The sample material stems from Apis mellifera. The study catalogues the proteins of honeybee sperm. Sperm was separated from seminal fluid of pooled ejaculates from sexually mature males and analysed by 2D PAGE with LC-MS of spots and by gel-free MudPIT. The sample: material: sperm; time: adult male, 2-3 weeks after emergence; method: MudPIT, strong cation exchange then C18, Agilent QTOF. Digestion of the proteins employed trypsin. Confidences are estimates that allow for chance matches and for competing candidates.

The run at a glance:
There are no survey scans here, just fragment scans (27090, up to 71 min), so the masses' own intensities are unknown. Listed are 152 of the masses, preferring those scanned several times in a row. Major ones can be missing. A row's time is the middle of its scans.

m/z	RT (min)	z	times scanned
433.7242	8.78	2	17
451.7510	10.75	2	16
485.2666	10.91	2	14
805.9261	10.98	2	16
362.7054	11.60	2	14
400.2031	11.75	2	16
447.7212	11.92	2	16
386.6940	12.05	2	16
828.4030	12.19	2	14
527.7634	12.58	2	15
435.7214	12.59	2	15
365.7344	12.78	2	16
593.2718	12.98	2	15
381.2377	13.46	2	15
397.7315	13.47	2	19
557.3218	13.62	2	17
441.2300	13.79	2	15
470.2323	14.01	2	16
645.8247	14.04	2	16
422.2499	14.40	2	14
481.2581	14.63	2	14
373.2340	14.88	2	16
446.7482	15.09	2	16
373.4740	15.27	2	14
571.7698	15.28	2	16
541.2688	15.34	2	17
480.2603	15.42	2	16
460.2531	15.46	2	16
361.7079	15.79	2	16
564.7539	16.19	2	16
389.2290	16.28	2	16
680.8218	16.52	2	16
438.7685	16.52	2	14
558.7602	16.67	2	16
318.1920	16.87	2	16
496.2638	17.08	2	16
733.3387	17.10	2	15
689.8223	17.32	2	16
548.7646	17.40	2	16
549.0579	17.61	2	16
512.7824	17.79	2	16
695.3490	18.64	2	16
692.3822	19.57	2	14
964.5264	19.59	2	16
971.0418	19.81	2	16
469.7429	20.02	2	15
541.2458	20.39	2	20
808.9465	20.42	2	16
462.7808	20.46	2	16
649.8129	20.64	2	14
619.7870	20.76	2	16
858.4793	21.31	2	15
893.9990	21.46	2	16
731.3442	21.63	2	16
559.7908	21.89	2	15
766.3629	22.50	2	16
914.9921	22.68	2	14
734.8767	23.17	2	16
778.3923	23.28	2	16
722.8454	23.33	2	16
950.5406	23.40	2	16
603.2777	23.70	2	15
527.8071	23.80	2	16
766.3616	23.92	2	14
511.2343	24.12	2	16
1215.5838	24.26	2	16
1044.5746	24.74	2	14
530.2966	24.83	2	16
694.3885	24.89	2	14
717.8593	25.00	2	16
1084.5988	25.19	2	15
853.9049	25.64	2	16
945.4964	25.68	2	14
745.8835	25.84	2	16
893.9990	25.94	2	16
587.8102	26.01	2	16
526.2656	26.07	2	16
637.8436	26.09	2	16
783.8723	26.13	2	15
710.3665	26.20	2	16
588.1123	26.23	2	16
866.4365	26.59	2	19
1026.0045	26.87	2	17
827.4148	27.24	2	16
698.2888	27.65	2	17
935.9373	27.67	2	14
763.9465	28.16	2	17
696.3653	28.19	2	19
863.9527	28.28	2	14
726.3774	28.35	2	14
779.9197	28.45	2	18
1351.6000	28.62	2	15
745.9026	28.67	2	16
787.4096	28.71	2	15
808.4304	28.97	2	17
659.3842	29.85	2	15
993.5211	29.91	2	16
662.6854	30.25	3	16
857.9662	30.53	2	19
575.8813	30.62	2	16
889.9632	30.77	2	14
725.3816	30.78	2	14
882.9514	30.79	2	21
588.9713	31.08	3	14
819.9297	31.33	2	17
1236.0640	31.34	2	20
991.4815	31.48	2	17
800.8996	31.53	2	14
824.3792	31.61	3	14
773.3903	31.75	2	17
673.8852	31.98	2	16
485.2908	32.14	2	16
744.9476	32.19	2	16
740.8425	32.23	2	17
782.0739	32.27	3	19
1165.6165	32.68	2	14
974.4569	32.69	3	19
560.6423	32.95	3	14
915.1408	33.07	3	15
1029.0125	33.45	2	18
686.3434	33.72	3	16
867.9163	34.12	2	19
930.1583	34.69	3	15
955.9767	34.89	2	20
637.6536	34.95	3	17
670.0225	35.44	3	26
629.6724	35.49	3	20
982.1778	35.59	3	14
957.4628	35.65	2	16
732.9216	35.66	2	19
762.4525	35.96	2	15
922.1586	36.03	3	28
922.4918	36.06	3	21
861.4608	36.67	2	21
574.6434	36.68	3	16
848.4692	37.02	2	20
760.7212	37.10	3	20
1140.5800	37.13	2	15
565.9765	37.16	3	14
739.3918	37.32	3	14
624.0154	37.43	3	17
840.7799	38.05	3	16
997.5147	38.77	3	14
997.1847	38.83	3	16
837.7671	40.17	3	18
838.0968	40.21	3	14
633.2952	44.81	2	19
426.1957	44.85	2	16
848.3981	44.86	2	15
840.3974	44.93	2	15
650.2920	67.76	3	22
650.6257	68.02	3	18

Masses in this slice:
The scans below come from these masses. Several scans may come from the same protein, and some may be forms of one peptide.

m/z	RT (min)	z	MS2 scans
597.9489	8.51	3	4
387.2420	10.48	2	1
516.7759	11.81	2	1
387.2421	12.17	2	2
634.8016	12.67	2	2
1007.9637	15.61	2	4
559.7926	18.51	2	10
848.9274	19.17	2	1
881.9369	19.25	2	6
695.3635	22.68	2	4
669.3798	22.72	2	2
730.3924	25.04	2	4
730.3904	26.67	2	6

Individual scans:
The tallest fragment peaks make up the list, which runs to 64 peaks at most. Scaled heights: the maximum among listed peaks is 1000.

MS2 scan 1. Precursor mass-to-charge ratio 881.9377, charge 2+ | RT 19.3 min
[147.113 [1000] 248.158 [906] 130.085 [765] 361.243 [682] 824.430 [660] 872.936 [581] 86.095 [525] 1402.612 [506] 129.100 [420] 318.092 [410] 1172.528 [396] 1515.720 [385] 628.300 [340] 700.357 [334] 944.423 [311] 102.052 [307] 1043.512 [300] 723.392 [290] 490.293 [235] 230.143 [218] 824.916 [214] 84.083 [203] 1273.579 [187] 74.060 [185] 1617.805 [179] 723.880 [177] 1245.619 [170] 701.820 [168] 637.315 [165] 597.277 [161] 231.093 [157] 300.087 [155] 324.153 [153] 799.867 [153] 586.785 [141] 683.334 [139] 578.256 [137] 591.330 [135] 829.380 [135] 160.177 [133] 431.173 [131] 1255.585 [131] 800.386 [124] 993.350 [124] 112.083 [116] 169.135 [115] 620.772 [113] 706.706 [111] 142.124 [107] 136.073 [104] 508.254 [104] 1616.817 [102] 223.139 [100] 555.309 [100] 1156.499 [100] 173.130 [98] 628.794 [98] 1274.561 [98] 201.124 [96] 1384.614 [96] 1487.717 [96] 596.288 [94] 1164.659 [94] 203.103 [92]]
Peptide call: DSDLIRDEVETELTK - high
Peak identities: 147.113 is y1 | 248.158 is y2 | 361.243 is y3 | 490.293 is y4 | 591.330 is y5 | 723.392 is y12 2+ | 824.430 is y14 2+ | 318.092 is b3 | 431.173 is b4 | 700.357 is b6 | 944.423 is b8 | 1043.512 is b9 | 1172.528 is b10 | 586.785 is b10 2+ | 1273.579 is b11 | 637.315 is b11 2+ | 1402.612 is b12 | 701.820 is b12 2+ | 1515.720 is b13 | 1616.817 is b14 | 129.100 is y1-H2O | 130.085 is y1-NH3 | 230.143 is y2-H2O | 300.087 is b3-H2O | 683.334 is b6-NH3 | 578.256 is b10-NH3 2+ | 1255.585 is b11-H2O | 628.300 is b11-H2O 2+ | 628.794 is b11-NH3 2+ | 1384.614 is b12-H2O | 799.867 is b14-H2O 2+ | 800.386 is b14-NH3 2+ | 1487.717 is a13 | 872.936 is prec-H2O 2+ | 203.103 is int. ET-CO | 231.093 is int. ET | 74.060 is Imm-T | 84.083 is Imm-K-NH3 | 86.095 is Imm-L/I | 102.052 is Imm-E | 1274.561 is b11 isotope | 1617.805 is b14 isotope

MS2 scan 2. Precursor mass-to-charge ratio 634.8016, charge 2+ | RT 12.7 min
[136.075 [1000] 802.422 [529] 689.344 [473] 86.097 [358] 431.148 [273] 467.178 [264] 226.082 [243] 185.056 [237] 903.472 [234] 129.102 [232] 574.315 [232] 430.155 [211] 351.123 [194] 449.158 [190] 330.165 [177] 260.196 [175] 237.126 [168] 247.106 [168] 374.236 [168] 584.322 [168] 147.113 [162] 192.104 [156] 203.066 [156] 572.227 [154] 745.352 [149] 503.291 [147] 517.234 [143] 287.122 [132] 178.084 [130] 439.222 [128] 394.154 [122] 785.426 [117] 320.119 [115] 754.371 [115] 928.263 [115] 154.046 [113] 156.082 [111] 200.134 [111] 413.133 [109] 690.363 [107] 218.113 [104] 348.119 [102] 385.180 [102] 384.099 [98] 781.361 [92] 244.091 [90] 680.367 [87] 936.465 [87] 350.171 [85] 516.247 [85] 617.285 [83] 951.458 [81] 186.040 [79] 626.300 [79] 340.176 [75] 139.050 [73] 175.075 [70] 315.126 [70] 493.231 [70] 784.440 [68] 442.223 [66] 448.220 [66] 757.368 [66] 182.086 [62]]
Peptide call: DSYTIDAENIK - high
Peak identities: 147.113 is y1 | 260.196 is y2 | 374.236 is y3 | 503.291 is y4 | 574.315 is y5 | 689.344 is y6 | 802.422 is y7 | 903.472 is y8 | 203.066 is b2 | 467.178 is b4 | 129.102 is y1-H2O | 185.056 is b2-H2O | 348.119 is b3-H2O | 449.158 is b4-H2O | 175.075 is a2 | 626.300 is prec-NH3 2+ | 226.082 is int. EN-H2O | 244.091 is int. EN | 315.126 is int. AEN | 330.165 is int. TID | 430.155 is int. DAEN | 493.231 is int. YTID | 86.097 is Imm-L/I | 136.075 is Imm-Y

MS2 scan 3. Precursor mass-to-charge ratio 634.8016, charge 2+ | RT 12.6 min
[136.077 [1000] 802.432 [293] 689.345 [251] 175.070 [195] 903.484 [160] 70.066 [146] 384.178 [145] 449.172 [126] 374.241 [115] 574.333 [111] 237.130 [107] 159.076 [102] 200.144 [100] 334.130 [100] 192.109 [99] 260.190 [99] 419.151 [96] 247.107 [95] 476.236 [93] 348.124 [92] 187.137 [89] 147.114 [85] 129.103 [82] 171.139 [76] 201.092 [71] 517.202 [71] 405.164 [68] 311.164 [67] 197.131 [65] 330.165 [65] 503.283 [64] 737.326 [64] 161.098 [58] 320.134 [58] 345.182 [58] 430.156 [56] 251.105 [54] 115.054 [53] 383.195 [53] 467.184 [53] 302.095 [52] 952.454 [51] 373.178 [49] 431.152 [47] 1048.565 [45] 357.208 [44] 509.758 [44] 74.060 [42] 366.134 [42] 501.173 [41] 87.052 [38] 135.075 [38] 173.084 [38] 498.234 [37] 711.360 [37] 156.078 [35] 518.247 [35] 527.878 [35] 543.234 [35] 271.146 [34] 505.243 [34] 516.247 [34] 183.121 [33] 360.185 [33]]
Same precursor as scan 2 and at about the same time. The peaks in common include scan 2's b4, y1, y2, y3, y4, y6, y7 and y8.
Peptide call: DSYTIDAENIK - high
Peak identities: 147.114 is y1 | 260.190 is y2 | 374.241 is y3 | 503.283 is y4 | 574.333 is y5 | 689.345 is y6 | 345.182 is y6 2+ | 802.432 is y7 | 903.484 is y8 | 366.134 is b3 | 467.184 is b4 | 129.103 is y1-H2O | 357.208 is y3-NH3 | 1048.565 is y9-H2O | 348.124 is b3-H2O | 449.172 is b4-H2O | 175.070 is a2 | 201.092 is int. AE | 251.105 is int. SY | 330.165 is int. TID | 430.156 is int. DAEN | 74.060 is Imm-T | 136.077 is Imm-Y

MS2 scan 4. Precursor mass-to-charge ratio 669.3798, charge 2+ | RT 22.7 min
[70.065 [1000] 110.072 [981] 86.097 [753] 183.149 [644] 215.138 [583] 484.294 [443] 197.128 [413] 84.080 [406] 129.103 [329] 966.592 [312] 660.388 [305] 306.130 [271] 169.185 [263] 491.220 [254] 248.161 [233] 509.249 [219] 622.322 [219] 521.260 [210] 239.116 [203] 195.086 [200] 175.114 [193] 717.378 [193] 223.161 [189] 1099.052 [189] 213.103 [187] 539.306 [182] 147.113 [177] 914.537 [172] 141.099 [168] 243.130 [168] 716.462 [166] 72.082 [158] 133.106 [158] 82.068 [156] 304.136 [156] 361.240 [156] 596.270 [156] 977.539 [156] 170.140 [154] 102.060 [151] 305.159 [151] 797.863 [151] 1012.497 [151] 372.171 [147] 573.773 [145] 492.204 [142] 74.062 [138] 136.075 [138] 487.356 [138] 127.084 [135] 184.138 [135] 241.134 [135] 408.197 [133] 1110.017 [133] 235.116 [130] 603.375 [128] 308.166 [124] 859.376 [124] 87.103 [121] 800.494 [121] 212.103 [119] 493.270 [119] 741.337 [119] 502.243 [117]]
Peptide call: ELEHLILEITK - fairly high
Peak identities: 147.113 is y1 | 248.161 is y2 | 361.240 is y3 | 603.375 is y5 | 716.462 is y6 | 966.592 is y8 | 243.130 is b2 | 372.171 is b3 | 509.249 is b4 | 622.322 is b5 | 977.539 is b8 | 129.103 is y1-H2O | 539.306 is y9-H2O 2+ | 491.220 is b4-H2O | 717.378 is b6-H2O | 215.138 is a2 | 660.388 is prec-H2O 2+ | 493.270 is int. LEHL | 74.062 is Imm-T | 84.080 is Imm-K-NH3 | 86.097 is Imm-L/I | 110.072 is Imm-H

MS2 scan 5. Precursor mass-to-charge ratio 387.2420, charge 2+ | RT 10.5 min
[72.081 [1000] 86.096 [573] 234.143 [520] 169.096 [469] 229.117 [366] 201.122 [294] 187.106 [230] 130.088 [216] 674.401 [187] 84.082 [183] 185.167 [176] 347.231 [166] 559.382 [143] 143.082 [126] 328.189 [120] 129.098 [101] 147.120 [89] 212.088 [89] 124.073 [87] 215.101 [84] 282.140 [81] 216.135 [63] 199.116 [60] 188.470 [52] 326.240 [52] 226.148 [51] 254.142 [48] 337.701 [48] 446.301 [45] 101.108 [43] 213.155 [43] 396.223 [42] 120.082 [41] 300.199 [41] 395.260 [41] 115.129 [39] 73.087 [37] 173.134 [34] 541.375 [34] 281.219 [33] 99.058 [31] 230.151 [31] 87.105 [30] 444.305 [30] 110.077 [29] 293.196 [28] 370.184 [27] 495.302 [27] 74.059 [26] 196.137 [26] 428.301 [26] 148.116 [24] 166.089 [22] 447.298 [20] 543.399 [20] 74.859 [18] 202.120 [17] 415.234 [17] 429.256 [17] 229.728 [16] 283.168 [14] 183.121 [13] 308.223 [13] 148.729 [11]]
Peptide call: VDLVLSK - high
Peak identities: 234.143 is y2 | 347.231 is y3 | 446.301 is y4 | 559.382 is y5 | 674.401 is y6 | 337.701 is y6 2+ | 215.101 is b2 | 328.189 is b3 | 129.098 is y1-H2O | 130.088 is y1-NH3 | 216.135 is y2-H2O | 428.301 is y4-H2O | 429.256 is y4-NH3 | 541.375 is y5-H2O | 187.106 is a2 | 300.199 is a3 | 185.167 is int. LV-CO | 201.122 is int. LS | 213.155 is int. LV | 229.117 is int. DL | 326.240 is int. LVL | 72.081 is Imm-V | 84.082 is Imm-K-NH3 | 86.096 is Imm-L/I | 101.108 is Imm-K | 447.298 is y4 isotope

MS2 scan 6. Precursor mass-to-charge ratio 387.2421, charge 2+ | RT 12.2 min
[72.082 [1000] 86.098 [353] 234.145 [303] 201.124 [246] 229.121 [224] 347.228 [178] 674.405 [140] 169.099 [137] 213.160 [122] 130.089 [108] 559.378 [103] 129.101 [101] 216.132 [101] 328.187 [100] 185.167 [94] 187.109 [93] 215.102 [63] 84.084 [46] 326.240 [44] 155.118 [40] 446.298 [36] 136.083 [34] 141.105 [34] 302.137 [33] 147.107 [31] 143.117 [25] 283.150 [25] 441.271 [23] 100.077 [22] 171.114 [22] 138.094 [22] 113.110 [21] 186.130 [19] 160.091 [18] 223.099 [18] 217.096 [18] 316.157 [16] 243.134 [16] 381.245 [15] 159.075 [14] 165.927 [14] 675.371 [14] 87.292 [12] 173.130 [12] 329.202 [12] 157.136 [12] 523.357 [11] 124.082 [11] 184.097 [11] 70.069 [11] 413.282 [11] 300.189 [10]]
The same precursor as scan 5, but 2 min later. Shared peaks include scan 5's b2, b3, y2, y3, y4, y5 and y6.
Peptide call: VDLVLSK - fairly high
Peak identities: 234.145 is y2 | 347.228 is y3 | 446.298 is y4 | 559.378 is y5 | 674.405 is y6 | 215.102 is b2 | 328.187 is b3 | 129.101 is y1-H2O | 130.089 is y1-NH3 | 216.132 is y2-H2O | 187.109 is a2 | 300.189 is a3 | 173.130 is int. LS-CO | 185.167 is int. LV-CO | 201.124 is int. LS | 213.160 is int. LV | 229.121 is int. DL | 326.240 is int. LVL | 441.271 is int. DLVL | 72.082 is Imm-V | 86.098 is Imm-L/I

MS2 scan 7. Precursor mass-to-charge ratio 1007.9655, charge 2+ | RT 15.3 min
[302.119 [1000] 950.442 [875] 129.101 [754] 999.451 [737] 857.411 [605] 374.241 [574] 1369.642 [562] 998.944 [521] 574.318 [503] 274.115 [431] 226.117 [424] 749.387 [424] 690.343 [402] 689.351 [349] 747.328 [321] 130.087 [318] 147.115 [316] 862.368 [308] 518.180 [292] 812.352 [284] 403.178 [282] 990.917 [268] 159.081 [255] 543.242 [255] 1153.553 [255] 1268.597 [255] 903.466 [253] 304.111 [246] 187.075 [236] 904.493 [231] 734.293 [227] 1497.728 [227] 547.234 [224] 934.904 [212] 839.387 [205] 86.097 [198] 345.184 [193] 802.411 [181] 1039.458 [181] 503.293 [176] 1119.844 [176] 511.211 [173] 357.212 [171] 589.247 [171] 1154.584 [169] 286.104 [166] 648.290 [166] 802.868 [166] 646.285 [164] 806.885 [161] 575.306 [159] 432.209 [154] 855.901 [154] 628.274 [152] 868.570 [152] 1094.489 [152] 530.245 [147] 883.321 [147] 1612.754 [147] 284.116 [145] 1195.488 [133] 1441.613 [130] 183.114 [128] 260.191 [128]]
Compared with scan 2, this peptide measures about 746.33 Da heavier. Recurring here: scan 2's y1, y2, y3, y4, y5, y6, y7 and y8.
Peptide call: DWTDKTDSYTIDAENIK - high
Peak identities: 147.115 is y1 | 260.191 is y2 | 374.241 is y3 | 503.293 is y4 | 574.318 is y5 | 689.351 is y6 | 802.411 is y7 | 903.466 is y8 | 1153.553 is y10 | 1268.597 is y11 | 1369.642 is y12 | 1497.728 is y13 | 749.387 is y13 2+ | 1612.754 is y14 | 806.885 is y14 2+ | 857.411 is y15 2+ | 950.442 is y16 2+ | 302.119 is b2 | 518.180 is b4 | 646.285 is b5 | 747.328 is b6 | 862.368 is b7 | 1441.613 is b12 | 934.904 is b16 2+ | 129.101 is y1-H2O | 130.087 is y1-NH3 | 357.212 is y3-NH3 | 628.274 is b5-H2O | 1195.488 is b10-H2O | 812.352 is b14-H2O 2+ | 274.115 is a2 | 998.944 is prec-H2O 2+ | 999.451 is prec-NH3 2+ | 187.075 is int. DA | 286.104 is int. TDS-H2O | 304.111 is int. TDS | 432.209 is int. KTDS | 86.097 is Imm-L/I

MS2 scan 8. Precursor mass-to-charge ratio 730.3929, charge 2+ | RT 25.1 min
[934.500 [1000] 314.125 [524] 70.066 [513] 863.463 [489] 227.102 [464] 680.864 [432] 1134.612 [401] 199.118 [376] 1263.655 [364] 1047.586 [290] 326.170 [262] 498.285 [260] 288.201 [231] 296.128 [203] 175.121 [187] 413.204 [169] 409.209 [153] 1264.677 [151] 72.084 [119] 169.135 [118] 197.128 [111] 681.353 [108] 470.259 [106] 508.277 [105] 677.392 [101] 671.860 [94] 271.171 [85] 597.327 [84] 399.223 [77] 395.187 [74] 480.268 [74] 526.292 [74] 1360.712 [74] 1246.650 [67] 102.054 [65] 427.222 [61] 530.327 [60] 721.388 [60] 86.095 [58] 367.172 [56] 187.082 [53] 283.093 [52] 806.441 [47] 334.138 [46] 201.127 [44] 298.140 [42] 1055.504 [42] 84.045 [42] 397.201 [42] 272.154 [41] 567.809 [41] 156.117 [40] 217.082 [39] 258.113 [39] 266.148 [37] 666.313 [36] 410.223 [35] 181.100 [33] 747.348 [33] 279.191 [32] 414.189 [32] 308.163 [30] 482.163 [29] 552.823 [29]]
Peptide call: VPESIAGEFLELR - high
Peak identities: 175.121 is y1 | 288.201 is y2 | 530.327 is y4 | 677.392 is y5 | 806.441 is y6 | 863.463 is y7 | 934.500 is y8 | 1047.586 is y9 | 1134.612 is y10 | 567.809 is y10 2+ | 1263.655 is y11 | 1360.712 is y12 | 680.864 is y12 2+ | 197.128 is b2 | 326.170 is b3 | 413.204 is b4 | 526.292 is b5 | 597.327 is b6 | 271.171 is y2-NH3 | 1246.650 is y11-NH3 | 671.860 is y12-H2O 2+ | 308.163 is b3-H2O | 395.187 is b4-H2O | 508.277 is b5-H2O | 169.135 is a2 | 498.285 is a5 | 721.388 is prec-H2O 2+ | 201.127 is int. SI | 217.082 is int. ES | 227.102 is int. PE | 258.113 is int. AGE | 334.138 is int. GEF | 427.222 is int. PESI | 70.066 is Imm-P | 72.084 is Imm-V | 84.045 is Imm-E-H2O | 86.095 is Imm-L/I | 102.054 is Imm-E | 1264.677 is y11 isotope

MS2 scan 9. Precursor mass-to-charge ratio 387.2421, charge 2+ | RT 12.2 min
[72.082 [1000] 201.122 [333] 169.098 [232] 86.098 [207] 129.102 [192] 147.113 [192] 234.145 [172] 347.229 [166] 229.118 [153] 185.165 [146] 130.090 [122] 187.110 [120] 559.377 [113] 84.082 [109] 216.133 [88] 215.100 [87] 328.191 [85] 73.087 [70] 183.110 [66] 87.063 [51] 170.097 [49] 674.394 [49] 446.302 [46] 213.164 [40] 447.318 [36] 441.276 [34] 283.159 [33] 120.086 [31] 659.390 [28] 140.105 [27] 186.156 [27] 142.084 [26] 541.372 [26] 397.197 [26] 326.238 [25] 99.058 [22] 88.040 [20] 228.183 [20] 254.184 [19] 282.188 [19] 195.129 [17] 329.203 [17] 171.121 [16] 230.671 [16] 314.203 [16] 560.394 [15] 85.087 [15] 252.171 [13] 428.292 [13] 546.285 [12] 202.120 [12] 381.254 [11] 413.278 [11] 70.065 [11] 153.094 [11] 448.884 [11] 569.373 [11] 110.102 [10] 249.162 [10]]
Same precursor as scan 6 and at about the same time. Shared peaks include scan 6's b2, b3, y2, y3, y4, y5 and y6.
Peptide call: VDLVLSK - high
Peak identities: 147.113 is y1 | 234.145 is y2 | 347.229 is y3 | 446.302 is y4 | 559.377 is y5 | 674.394 is y6 | 215.100 is b2 | 328.191 is b3 | 129.102 is y1-H2O | 130.090 is y1-NH3 | 216.133 is y2-H2O | 428.292 is y4-H2O | 541.372 is y5-H2O | 329.203 is y6-NH3 2+ | 187.110 is a2 | 183.110 is int. LS-H2O | 185.165 is int. LV-CO | 201.122 is int. LS | 213.164 is int. LV | 229.118 is int. DL | 326.238 is int. LVL | 413.278 is int. LVLS | 441.276 is int. DLVL | 72.082 is Imm-V | 84.082 is Imm-K-NH3 | 86.098 is Imm-L/I | 88.040 is Imm-D | 73.087 is Imm-V isotope | 85.087 is Imm-K-NH3 isotope

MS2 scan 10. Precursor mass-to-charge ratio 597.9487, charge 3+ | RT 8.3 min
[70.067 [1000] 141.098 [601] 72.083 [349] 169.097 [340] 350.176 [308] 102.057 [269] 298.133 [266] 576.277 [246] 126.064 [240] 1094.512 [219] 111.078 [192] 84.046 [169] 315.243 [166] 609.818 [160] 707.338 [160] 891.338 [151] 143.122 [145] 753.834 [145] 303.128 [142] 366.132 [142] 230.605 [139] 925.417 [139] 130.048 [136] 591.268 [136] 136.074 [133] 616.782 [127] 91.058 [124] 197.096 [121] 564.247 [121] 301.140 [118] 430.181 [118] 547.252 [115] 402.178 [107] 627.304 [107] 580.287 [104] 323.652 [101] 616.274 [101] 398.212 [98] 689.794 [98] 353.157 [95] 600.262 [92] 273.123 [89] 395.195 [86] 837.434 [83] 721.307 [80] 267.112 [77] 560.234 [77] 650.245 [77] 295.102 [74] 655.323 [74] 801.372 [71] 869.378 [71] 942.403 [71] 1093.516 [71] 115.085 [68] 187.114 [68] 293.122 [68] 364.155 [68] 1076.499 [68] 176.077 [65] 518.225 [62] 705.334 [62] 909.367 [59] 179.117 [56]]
Peptide call: VPAEQSSPAGYEHYTR - fairly high
Peak identities: 576.277 is y4 | 705.334 is y5 | 353.157 is y5 2+ | 925.417 is y7 | 1093.516 is y9 | 547.252 is y9 2+ | 1076.499 is y9-NH3 | 689.794 is y12-NH3 2+ | 753.834 is y13-H2O 2+ | 179.117 is b2-H2O | 303.128 is int. QSS | 402.178 is int. HYT | 518.225 is int. PAGYE | 600.262 is int. PAEQSS | 70.067 is Imm-P | 72.083 is Imm-V | 84.046 is Imm-E-H2O | 102.057 is Imm-E | 136.074 is Imm-Y

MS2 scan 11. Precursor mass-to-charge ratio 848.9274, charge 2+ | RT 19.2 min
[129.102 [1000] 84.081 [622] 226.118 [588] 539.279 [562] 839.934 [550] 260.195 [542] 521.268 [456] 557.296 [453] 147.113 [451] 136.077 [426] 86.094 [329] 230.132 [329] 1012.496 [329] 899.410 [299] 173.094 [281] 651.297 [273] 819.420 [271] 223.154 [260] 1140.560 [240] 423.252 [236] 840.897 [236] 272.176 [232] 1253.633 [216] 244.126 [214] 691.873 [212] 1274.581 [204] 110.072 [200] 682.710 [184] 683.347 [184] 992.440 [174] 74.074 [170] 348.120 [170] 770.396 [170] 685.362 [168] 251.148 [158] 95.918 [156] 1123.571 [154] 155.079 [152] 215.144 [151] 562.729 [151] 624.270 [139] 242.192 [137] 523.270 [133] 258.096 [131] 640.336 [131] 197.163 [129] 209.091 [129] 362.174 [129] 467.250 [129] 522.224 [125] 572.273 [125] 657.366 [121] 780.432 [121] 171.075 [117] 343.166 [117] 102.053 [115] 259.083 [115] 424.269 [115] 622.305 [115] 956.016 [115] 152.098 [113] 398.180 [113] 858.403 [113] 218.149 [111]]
Peptide call: EADKLQLESMEYLK - high
Peak identities: 147.113 is y1 | 260.195 is y2 | 423.252 is y3 | 683.347 is y5 | 770.396 is y6 | 899.410 is y7 | 1012.496 is y8 | 1140.560 is y9 | 1253.633 is y10 | 557.296 is b5 | 685.362 is b6 | 1274.581 is b11 | 129.102 is y1-H2O | 1123.571 is y9-NH3 | 539.279 is b5-H2O | 780.432 is b7-H2O | 102.053 is a1 | 173.094 is a2 | 839.934 is prec-H2O 2+ | 348.120 is int. ESM | 84.081 is Imm-K-NH3 | 86.094 is Imm-L/I | 136.077 is Imm-Y

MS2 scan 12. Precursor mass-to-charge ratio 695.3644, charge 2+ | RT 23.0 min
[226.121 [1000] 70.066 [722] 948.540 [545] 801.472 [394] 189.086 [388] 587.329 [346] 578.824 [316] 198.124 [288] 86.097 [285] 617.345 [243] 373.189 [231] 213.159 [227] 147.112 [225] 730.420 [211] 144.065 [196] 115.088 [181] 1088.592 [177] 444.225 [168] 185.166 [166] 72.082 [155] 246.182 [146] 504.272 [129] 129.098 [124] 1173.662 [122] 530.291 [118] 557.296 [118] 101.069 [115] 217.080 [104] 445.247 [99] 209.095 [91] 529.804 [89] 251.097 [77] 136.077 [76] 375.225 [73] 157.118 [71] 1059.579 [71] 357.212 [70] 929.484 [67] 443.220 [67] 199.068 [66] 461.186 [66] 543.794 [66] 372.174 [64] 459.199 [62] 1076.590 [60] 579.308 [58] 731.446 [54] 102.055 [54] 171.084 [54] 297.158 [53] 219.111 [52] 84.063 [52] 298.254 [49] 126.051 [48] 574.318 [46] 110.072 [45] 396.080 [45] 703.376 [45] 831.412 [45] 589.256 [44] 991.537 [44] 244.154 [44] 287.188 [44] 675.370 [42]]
Peptide call: DTPQFALLEEVK - high
Peak identities: 147.112 is y1 | 246.182 is y2 | 375.225 is y3 | 504.272 is y4 | 617.345 is y5 | 730.420 is y6 | 801.472 is y7 | 948.540 is y8 | 1076.590 is y9 | 1173.662 is y10 | 587.329 is y10 2+ | 217.080 is b2 | 589.256 is b5 | 357.212 is y3-H2O | 1059.579 is y9-NH3 | 529.804 is y9-H2O 2+ | 530.291 is y9-NH3 2+ | 578.824 is y10-NH3 2+ | 199.068 is b2-H2O | 189.086 is a2 | 198.124 is int. PQ-CO | 219.111 is int. FA | 226.121 is int. PQ | 372.174 is int. LEE | 373.189 is int. PQF | 444.225 is int. PQFA | 70.066 is Imm-P | 72.082 is Imm-V | 86.097 is Imm-L/I | 101.069 is Imm-Q | 102.055 is Imm-E

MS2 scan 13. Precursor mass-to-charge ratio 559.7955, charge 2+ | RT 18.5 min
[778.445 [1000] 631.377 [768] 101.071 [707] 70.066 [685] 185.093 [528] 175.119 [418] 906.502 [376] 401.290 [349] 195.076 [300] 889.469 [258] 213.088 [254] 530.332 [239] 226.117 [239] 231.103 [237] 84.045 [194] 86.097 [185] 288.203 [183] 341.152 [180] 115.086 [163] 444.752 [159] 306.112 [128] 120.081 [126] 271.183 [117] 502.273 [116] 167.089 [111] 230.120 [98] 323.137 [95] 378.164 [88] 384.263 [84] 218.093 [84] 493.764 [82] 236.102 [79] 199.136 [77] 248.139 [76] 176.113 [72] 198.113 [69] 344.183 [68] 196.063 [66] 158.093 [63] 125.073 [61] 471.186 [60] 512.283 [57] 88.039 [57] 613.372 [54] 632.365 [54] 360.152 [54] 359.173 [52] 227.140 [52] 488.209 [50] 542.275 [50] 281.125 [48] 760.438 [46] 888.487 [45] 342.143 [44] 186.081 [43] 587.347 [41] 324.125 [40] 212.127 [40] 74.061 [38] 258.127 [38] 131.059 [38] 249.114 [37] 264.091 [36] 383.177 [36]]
Peptide call: SSSPETKRAR - medium; else TEQEEAKKR - very low
The evidence is split between these peptides.
Peak identities, taking the likeliest candidate: 175.119 is y1 | 530.332 is y4 | 631.377 is y5 | 760.438 is y6 | 488.209 is b5 | 359.173 is b7 2+ | 158.093 is y1-NH3 | 613.372 is y5-H2O | 341.152 is b4-H2O | 70.066 is Imm-P | 74.061 is Imm-T | 84.045 is Imm-E-H2O

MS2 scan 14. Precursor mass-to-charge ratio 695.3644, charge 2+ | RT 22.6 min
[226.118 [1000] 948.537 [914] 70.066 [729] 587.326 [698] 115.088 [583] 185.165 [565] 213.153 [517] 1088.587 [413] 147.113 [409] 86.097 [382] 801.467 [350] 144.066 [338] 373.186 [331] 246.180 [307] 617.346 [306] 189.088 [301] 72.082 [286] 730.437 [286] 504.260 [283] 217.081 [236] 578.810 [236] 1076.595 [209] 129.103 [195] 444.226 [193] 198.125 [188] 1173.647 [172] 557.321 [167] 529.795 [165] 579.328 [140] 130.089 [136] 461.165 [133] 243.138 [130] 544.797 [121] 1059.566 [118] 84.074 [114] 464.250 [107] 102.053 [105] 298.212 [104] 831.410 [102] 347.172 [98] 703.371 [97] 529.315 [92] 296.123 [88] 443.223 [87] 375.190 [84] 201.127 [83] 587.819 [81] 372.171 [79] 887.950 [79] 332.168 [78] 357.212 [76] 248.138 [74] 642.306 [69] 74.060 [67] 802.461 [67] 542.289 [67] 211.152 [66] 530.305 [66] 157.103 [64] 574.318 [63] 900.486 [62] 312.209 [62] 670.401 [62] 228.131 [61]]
The same precursor as scan 12 and at about the same time. Shared peaks include scan 12's y4, y5, y6, y7, y8, y9, y10 and y10 2+.
Peptide call: DTPQFALLEEVK - high
Peak identities: 147.113 is y1 | 246.180 is y2 | 504.260 is y4 | 617.346 is y5 | 730.437 is y6 | 801.467 is y7 | 948.537 is y8 | 1076.595 is y9 | 1173.647 is y10 | 587.326 is y10 2+ | 217.081 is b2 | 129.103 is y1-H2O | 130.089 is y1-NH3 | 357.212 is y3-H2O | 1059.566 is y9-NH3 | 529.795 is y9-H2O 2+ | 578.810 is y10-NH3 2+ | 296.123 is b3-H2O | 189.088 is a2 | 198.125 is int. PQ-CO | 226.118 is int. PQ | 243.138 is int. LE | 298.212 is int. ALL | 347.172 is int. QFA | 372.171 is int. LEE | 373.186 is int. PQF | 444.226 is int. PQFA | 70.066 is Imm-P | 72.082 is Imm-V | 74.060 is Imm-T | 86.097 is Imm-L/I | 102.053 is Imm-E | 530.305 is y9-H2O 2+ isotope | 587.819 is y10 2+ isotope | 802.461 is y7 isotope

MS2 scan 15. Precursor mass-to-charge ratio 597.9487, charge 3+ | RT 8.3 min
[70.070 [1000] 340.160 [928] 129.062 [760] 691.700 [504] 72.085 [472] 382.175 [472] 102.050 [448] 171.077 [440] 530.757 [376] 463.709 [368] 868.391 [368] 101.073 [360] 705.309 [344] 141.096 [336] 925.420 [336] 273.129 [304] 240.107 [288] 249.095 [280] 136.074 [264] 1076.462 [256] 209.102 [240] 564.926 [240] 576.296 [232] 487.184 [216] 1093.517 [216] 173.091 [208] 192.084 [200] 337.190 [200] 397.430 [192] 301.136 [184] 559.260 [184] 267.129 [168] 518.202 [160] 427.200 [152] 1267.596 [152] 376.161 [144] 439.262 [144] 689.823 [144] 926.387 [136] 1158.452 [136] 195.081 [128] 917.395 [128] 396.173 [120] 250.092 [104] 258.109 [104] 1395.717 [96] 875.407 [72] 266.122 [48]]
Peptide call: VPAEQSSPAGYEHYTR - fairly high
Peak identities: 576.296 is y4 | 705.309 is y5 | 868.391 is y6 | 925.420 is y7 | 1093.517 is y9 | 1267.596 is y11 | 564.926 is y15 3+ | 559.260 is y4-NH3 | 1076.462 is y9-NH3 | 689.823 is y12-NH3 2+ | 101.073 is Imm-Q | 136.074 is Imm-Y

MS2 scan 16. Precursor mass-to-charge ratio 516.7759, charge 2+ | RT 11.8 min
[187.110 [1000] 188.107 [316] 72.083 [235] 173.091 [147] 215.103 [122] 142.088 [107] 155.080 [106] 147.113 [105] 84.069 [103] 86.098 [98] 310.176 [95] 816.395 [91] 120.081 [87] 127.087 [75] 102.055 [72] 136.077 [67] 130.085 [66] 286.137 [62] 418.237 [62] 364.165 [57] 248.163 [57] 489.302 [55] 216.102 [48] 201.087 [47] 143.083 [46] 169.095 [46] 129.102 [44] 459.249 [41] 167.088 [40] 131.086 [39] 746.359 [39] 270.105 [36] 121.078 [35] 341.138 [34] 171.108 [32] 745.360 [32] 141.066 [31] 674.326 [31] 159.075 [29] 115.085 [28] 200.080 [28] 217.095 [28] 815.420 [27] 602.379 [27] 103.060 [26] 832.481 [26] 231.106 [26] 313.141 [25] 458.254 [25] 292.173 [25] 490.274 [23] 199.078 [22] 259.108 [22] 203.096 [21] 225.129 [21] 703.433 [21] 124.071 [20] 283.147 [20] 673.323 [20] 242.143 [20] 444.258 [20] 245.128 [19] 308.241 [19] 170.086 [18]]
Peptide call: AEETLAGLTK - fairly high
Peak identities: 147.113 is y1 | 248.163 is y2 | 489.302 is y5 | 602.379 is y6 | 703.433 is y7 | 832.481 is y8 | 201.087 is b2 | 129.102 is y1-H2O | 130.085 is y1-NH3 | 173.091 is a2 | 86.098 is Imm-L/I | 102.055 is Imm-E

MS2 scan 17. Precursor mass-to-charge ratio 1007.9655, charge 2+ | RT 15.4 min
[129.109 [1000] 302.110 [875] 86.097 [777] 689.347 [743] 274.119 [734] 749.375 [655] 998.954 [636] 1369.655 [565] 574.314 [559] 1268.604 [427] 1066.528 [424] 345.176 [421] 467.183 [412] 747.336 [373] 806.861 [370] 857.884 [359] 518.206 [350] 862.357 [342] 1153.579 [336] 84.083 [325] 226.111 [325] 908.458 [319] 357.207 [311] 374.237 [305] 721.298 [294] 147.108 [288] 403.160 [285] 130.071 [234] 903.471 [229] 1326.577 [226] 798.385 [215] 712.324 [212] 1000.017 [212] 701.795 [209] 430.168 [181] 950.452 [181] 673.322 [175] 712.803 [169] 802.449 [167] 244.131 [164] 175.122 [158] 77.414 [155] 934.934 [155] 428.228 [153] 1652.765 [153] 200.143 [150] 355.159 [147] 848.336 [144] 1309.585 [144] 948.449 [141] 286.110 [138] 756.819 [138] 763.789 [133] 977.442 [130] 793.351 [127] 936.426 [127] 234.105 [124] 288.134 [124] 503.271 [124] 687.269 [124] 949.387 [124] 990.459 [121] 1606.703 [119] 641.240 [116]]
Same precursor as scan 7 and at about the same time. The peaks in common include that scan's y5, y6, y8, y10, y11, y12, y13 2+ and y16 2+.
Peptide call: DWTDKTDSYTIDAENIK - high
Peak identities: 147.108 is y1 | 374.237 is y3 | 503.271 is y4 | 574.314 is y5 | 689.347 is y6 | 802.449 is y7 | 903.471 is y8 | 1066.528 is y9 | 1153.579 is y10 | 1268.604 is y11 | 1369.655 is y12 | 749.375 is y13 2+ | 806.861 is y14 2+ | 950.452 is y16 2+ | 302.110 is b2 | 403.160 is b3 | 518.206 is b4 | 747.336 is b6 | 862.357 is b7 | 949.387 is b8 | 1326.577 is b11 | 721.298 is b12 2+ | 756.819 is b13 2+ | 934.934 is b16 2+ | 357.207 is y3-NH3 | 798.385 is y14-NH3 2+ | 1309.585 is b11-NH3 | 712.324 is b12-H2O 2+ | 712.803 is b12-NH3 2+ | 274.119 is a2 | 998.954 is prec-H2O 2+ | 244.131 is int. DK | 288.134 is int. WT | 345.176 is int. TDK | 467.183 is int. TDSY | 84.083 is Imm-K-NH3 | 86.097 is Imm-L/I

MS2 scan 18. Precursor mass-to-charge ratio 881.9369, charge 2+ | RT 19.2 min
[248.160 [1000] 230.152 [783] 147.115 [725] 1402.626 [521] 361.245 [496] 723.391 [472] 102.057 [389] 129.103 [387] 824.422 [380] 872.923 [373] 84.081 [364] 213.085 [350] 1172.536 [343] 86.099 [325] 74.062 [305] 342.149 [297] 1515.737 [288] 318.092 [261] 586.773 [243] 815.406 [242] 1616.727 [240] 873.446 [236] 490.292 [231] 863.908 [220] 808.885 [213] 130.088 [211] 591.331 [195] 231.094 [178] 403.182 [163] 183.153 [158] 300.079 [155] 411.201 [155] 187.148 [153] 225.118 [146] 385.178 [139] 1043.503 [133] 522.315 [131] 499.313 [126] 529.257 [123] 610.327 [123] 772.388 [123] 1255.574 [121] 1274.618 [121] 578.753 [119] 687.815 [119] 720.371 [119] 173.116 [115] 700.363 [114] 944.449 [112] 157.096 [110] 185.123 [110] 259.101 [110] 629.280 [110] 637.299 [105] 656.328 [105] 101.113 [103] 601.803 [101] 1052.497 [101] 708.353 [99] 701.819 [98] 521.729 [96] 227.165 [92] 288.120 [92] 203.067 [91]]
The same precursor as scan 1 and at about the same time. The peaks in common include that scan's b13, y1, y2, y3, y4, y5, y12 2+ and y14 2+.
Peptide call: DSDLIRDEVETELTK - high
Peak identities: 147.115 is y1 | 248.160 is y2 | 361.245 is y3 | 490.292 is y4 | 591.331 is y5 | 720.371 is y6 | 723.391 is y12 2+ | 824.422 is y14 2+ | 203.067 is b2 | 318.092 is b3 | 700.363 is b6 | 815.406 is b7 | 944.449 is b8 | 1043.503 is b9 | 1172.536 is b10 | 586.773 is b10 2+ | 637.299 is b11 2+ | 1402.626 is b12 | 701.819 is b12 2+ | 1515.737 is b13 | 1616.727 is b14 | 808.885 is b14 2+ | 129.103 is y1-H2O | 130.088 is y1-NH3 | 230.152 is y2-H2O | 601.803 is y10-NH3 2+ | 772.388 is y13-NH3 2+ | 300.079 is b3-H2O | 1255.574 is b11-H2O | 872.923 is prec-H2O 2+ | 873.446 is prec-NH3 2+ | 213.085 is int. ET-H2O | 231.094 is int. ET | 74.062 is Imm-T | 84.081 is Imm-K-NH3 | 86.099 is Imm-L/I | 102.057 is Imm-E

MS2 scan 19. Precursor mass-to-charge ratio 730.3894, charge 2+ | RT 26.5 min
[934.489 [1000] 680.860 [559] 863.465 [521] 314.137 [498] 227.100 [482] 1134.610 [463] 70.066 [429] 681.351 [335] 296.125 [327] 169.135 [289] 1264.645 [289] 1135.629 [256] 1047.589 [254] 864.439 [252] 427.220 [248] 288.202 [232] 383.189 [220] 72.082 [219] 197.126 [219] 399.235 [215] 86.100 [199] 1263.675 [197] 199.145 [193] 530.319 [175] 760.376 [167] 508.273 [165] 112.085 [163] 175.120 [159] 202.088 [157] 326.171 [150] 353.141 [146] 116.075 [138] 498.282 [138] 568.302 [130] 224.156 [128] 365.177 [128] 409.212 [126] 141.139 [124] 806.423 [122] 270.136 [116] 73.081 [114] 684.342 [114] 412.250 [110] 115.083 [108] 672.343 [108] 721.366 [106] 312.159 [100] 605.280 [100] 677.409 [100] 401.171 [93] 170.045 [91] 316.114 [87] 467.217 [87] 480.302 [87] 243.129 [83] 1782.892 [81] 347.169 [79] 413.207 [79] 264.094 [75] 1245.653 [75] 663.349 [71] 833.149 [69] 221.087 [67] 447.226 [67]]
Same precursor as scan 8. Recurring here: that scan's y4, y6, y7, y8, y9, y10, y11 and y12 2+.
Peptide call: VPESIAGEFLELR - high
Peak identities: 175.120 is y1 | 288.202 is y2 | 530.319 is y4 | 677.409 is y5 | 806.423 is y6 | 863.465 is y7 | 934.489 is y8 | 1047.589 is y9 | 1134.610 is y10 | 1263.675 is y11 | 680.860 is y12 2+ | 197.126 is b2 | 326.171 is b3 | 413.207 is b4 | 399.235 is y3-H2O | 1245.653 is y11-H2O | 672.343 is y12-NH3 2+ | 508.273 is b5-H2O | 169.135 is a2 | 721.366 is prec-H2O 2+ | 227.100 is int. PE | 243.129 is int. LE | 296.125 is int. PES-H2O | 314.137 is int. PES | 427.220 is int. PESI | 447.226 is int. GEFL | 70.066 is Imm-P | 72.082 is Imm-V | 112.085 is Imm-R-NH3 | 681.351 is y12 2+ isotope | 1135.629 is y10 isotope

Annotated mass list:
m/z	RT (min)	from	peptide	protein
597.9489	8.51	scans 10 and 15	VPAEQSSPAGYEHYTR	Tektin (A0A7M7R6A2)
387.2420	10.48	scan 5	VDLVLSK	Tektin (A0A7M7R6A2)
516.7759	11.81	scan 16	AEETLAGLTK	Tektin (A0A7M7R6A2)
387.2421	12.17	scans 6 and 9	VDLVLSK	Tektin (A0A7M7R6A2)
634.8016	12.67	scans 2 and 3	DSYTIDAENIK	Tektin (A0A7M7R6A2)
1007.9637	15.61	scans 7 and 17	DWTDKTDSYTIDAENIK	Tektin (A0A7M7R6A2)
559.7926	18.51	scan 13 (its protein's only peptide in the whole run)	SSSPETKRAR (uncertain)	YTH domain-containing protein 1 (A0A7M7TF92), if the peptide is right (rests on one peptide)
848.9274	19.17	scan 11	EADKLQLESMEYLK	Tektin (A0A7M7R6A2)
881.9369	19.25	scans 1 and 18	DSDLIRDEVETELTK	Tektin (A0A7M7R6A2)
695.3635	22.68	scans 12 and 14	DTPQFALLEEVK	Tektin (A0A7M7R6A2)
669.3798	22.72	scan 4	ELEHLILEITK	Tektin (A0A7M7R6A2)
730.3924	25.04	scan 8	VPESIAGEFLELR	Tektin (A0A7M7R6A2)
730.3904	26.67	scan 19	VPESIAGEFLELR	Tektin (A0A7M7R6A2)

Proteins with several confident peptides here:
- Scans 1, 2, 3, 4, 5, 6, 7, 8, 9, 10, 11, 12, 14, 15, 16, 17, 18 and 19: 10 peptides of Tektin (408558, A0A7M7R6A2). These scans cover residues 118-131, 143-153, 174-186, 191-205, 241-257, 274-289, 327-333, 398-409 and 425-434 of its 468 residues.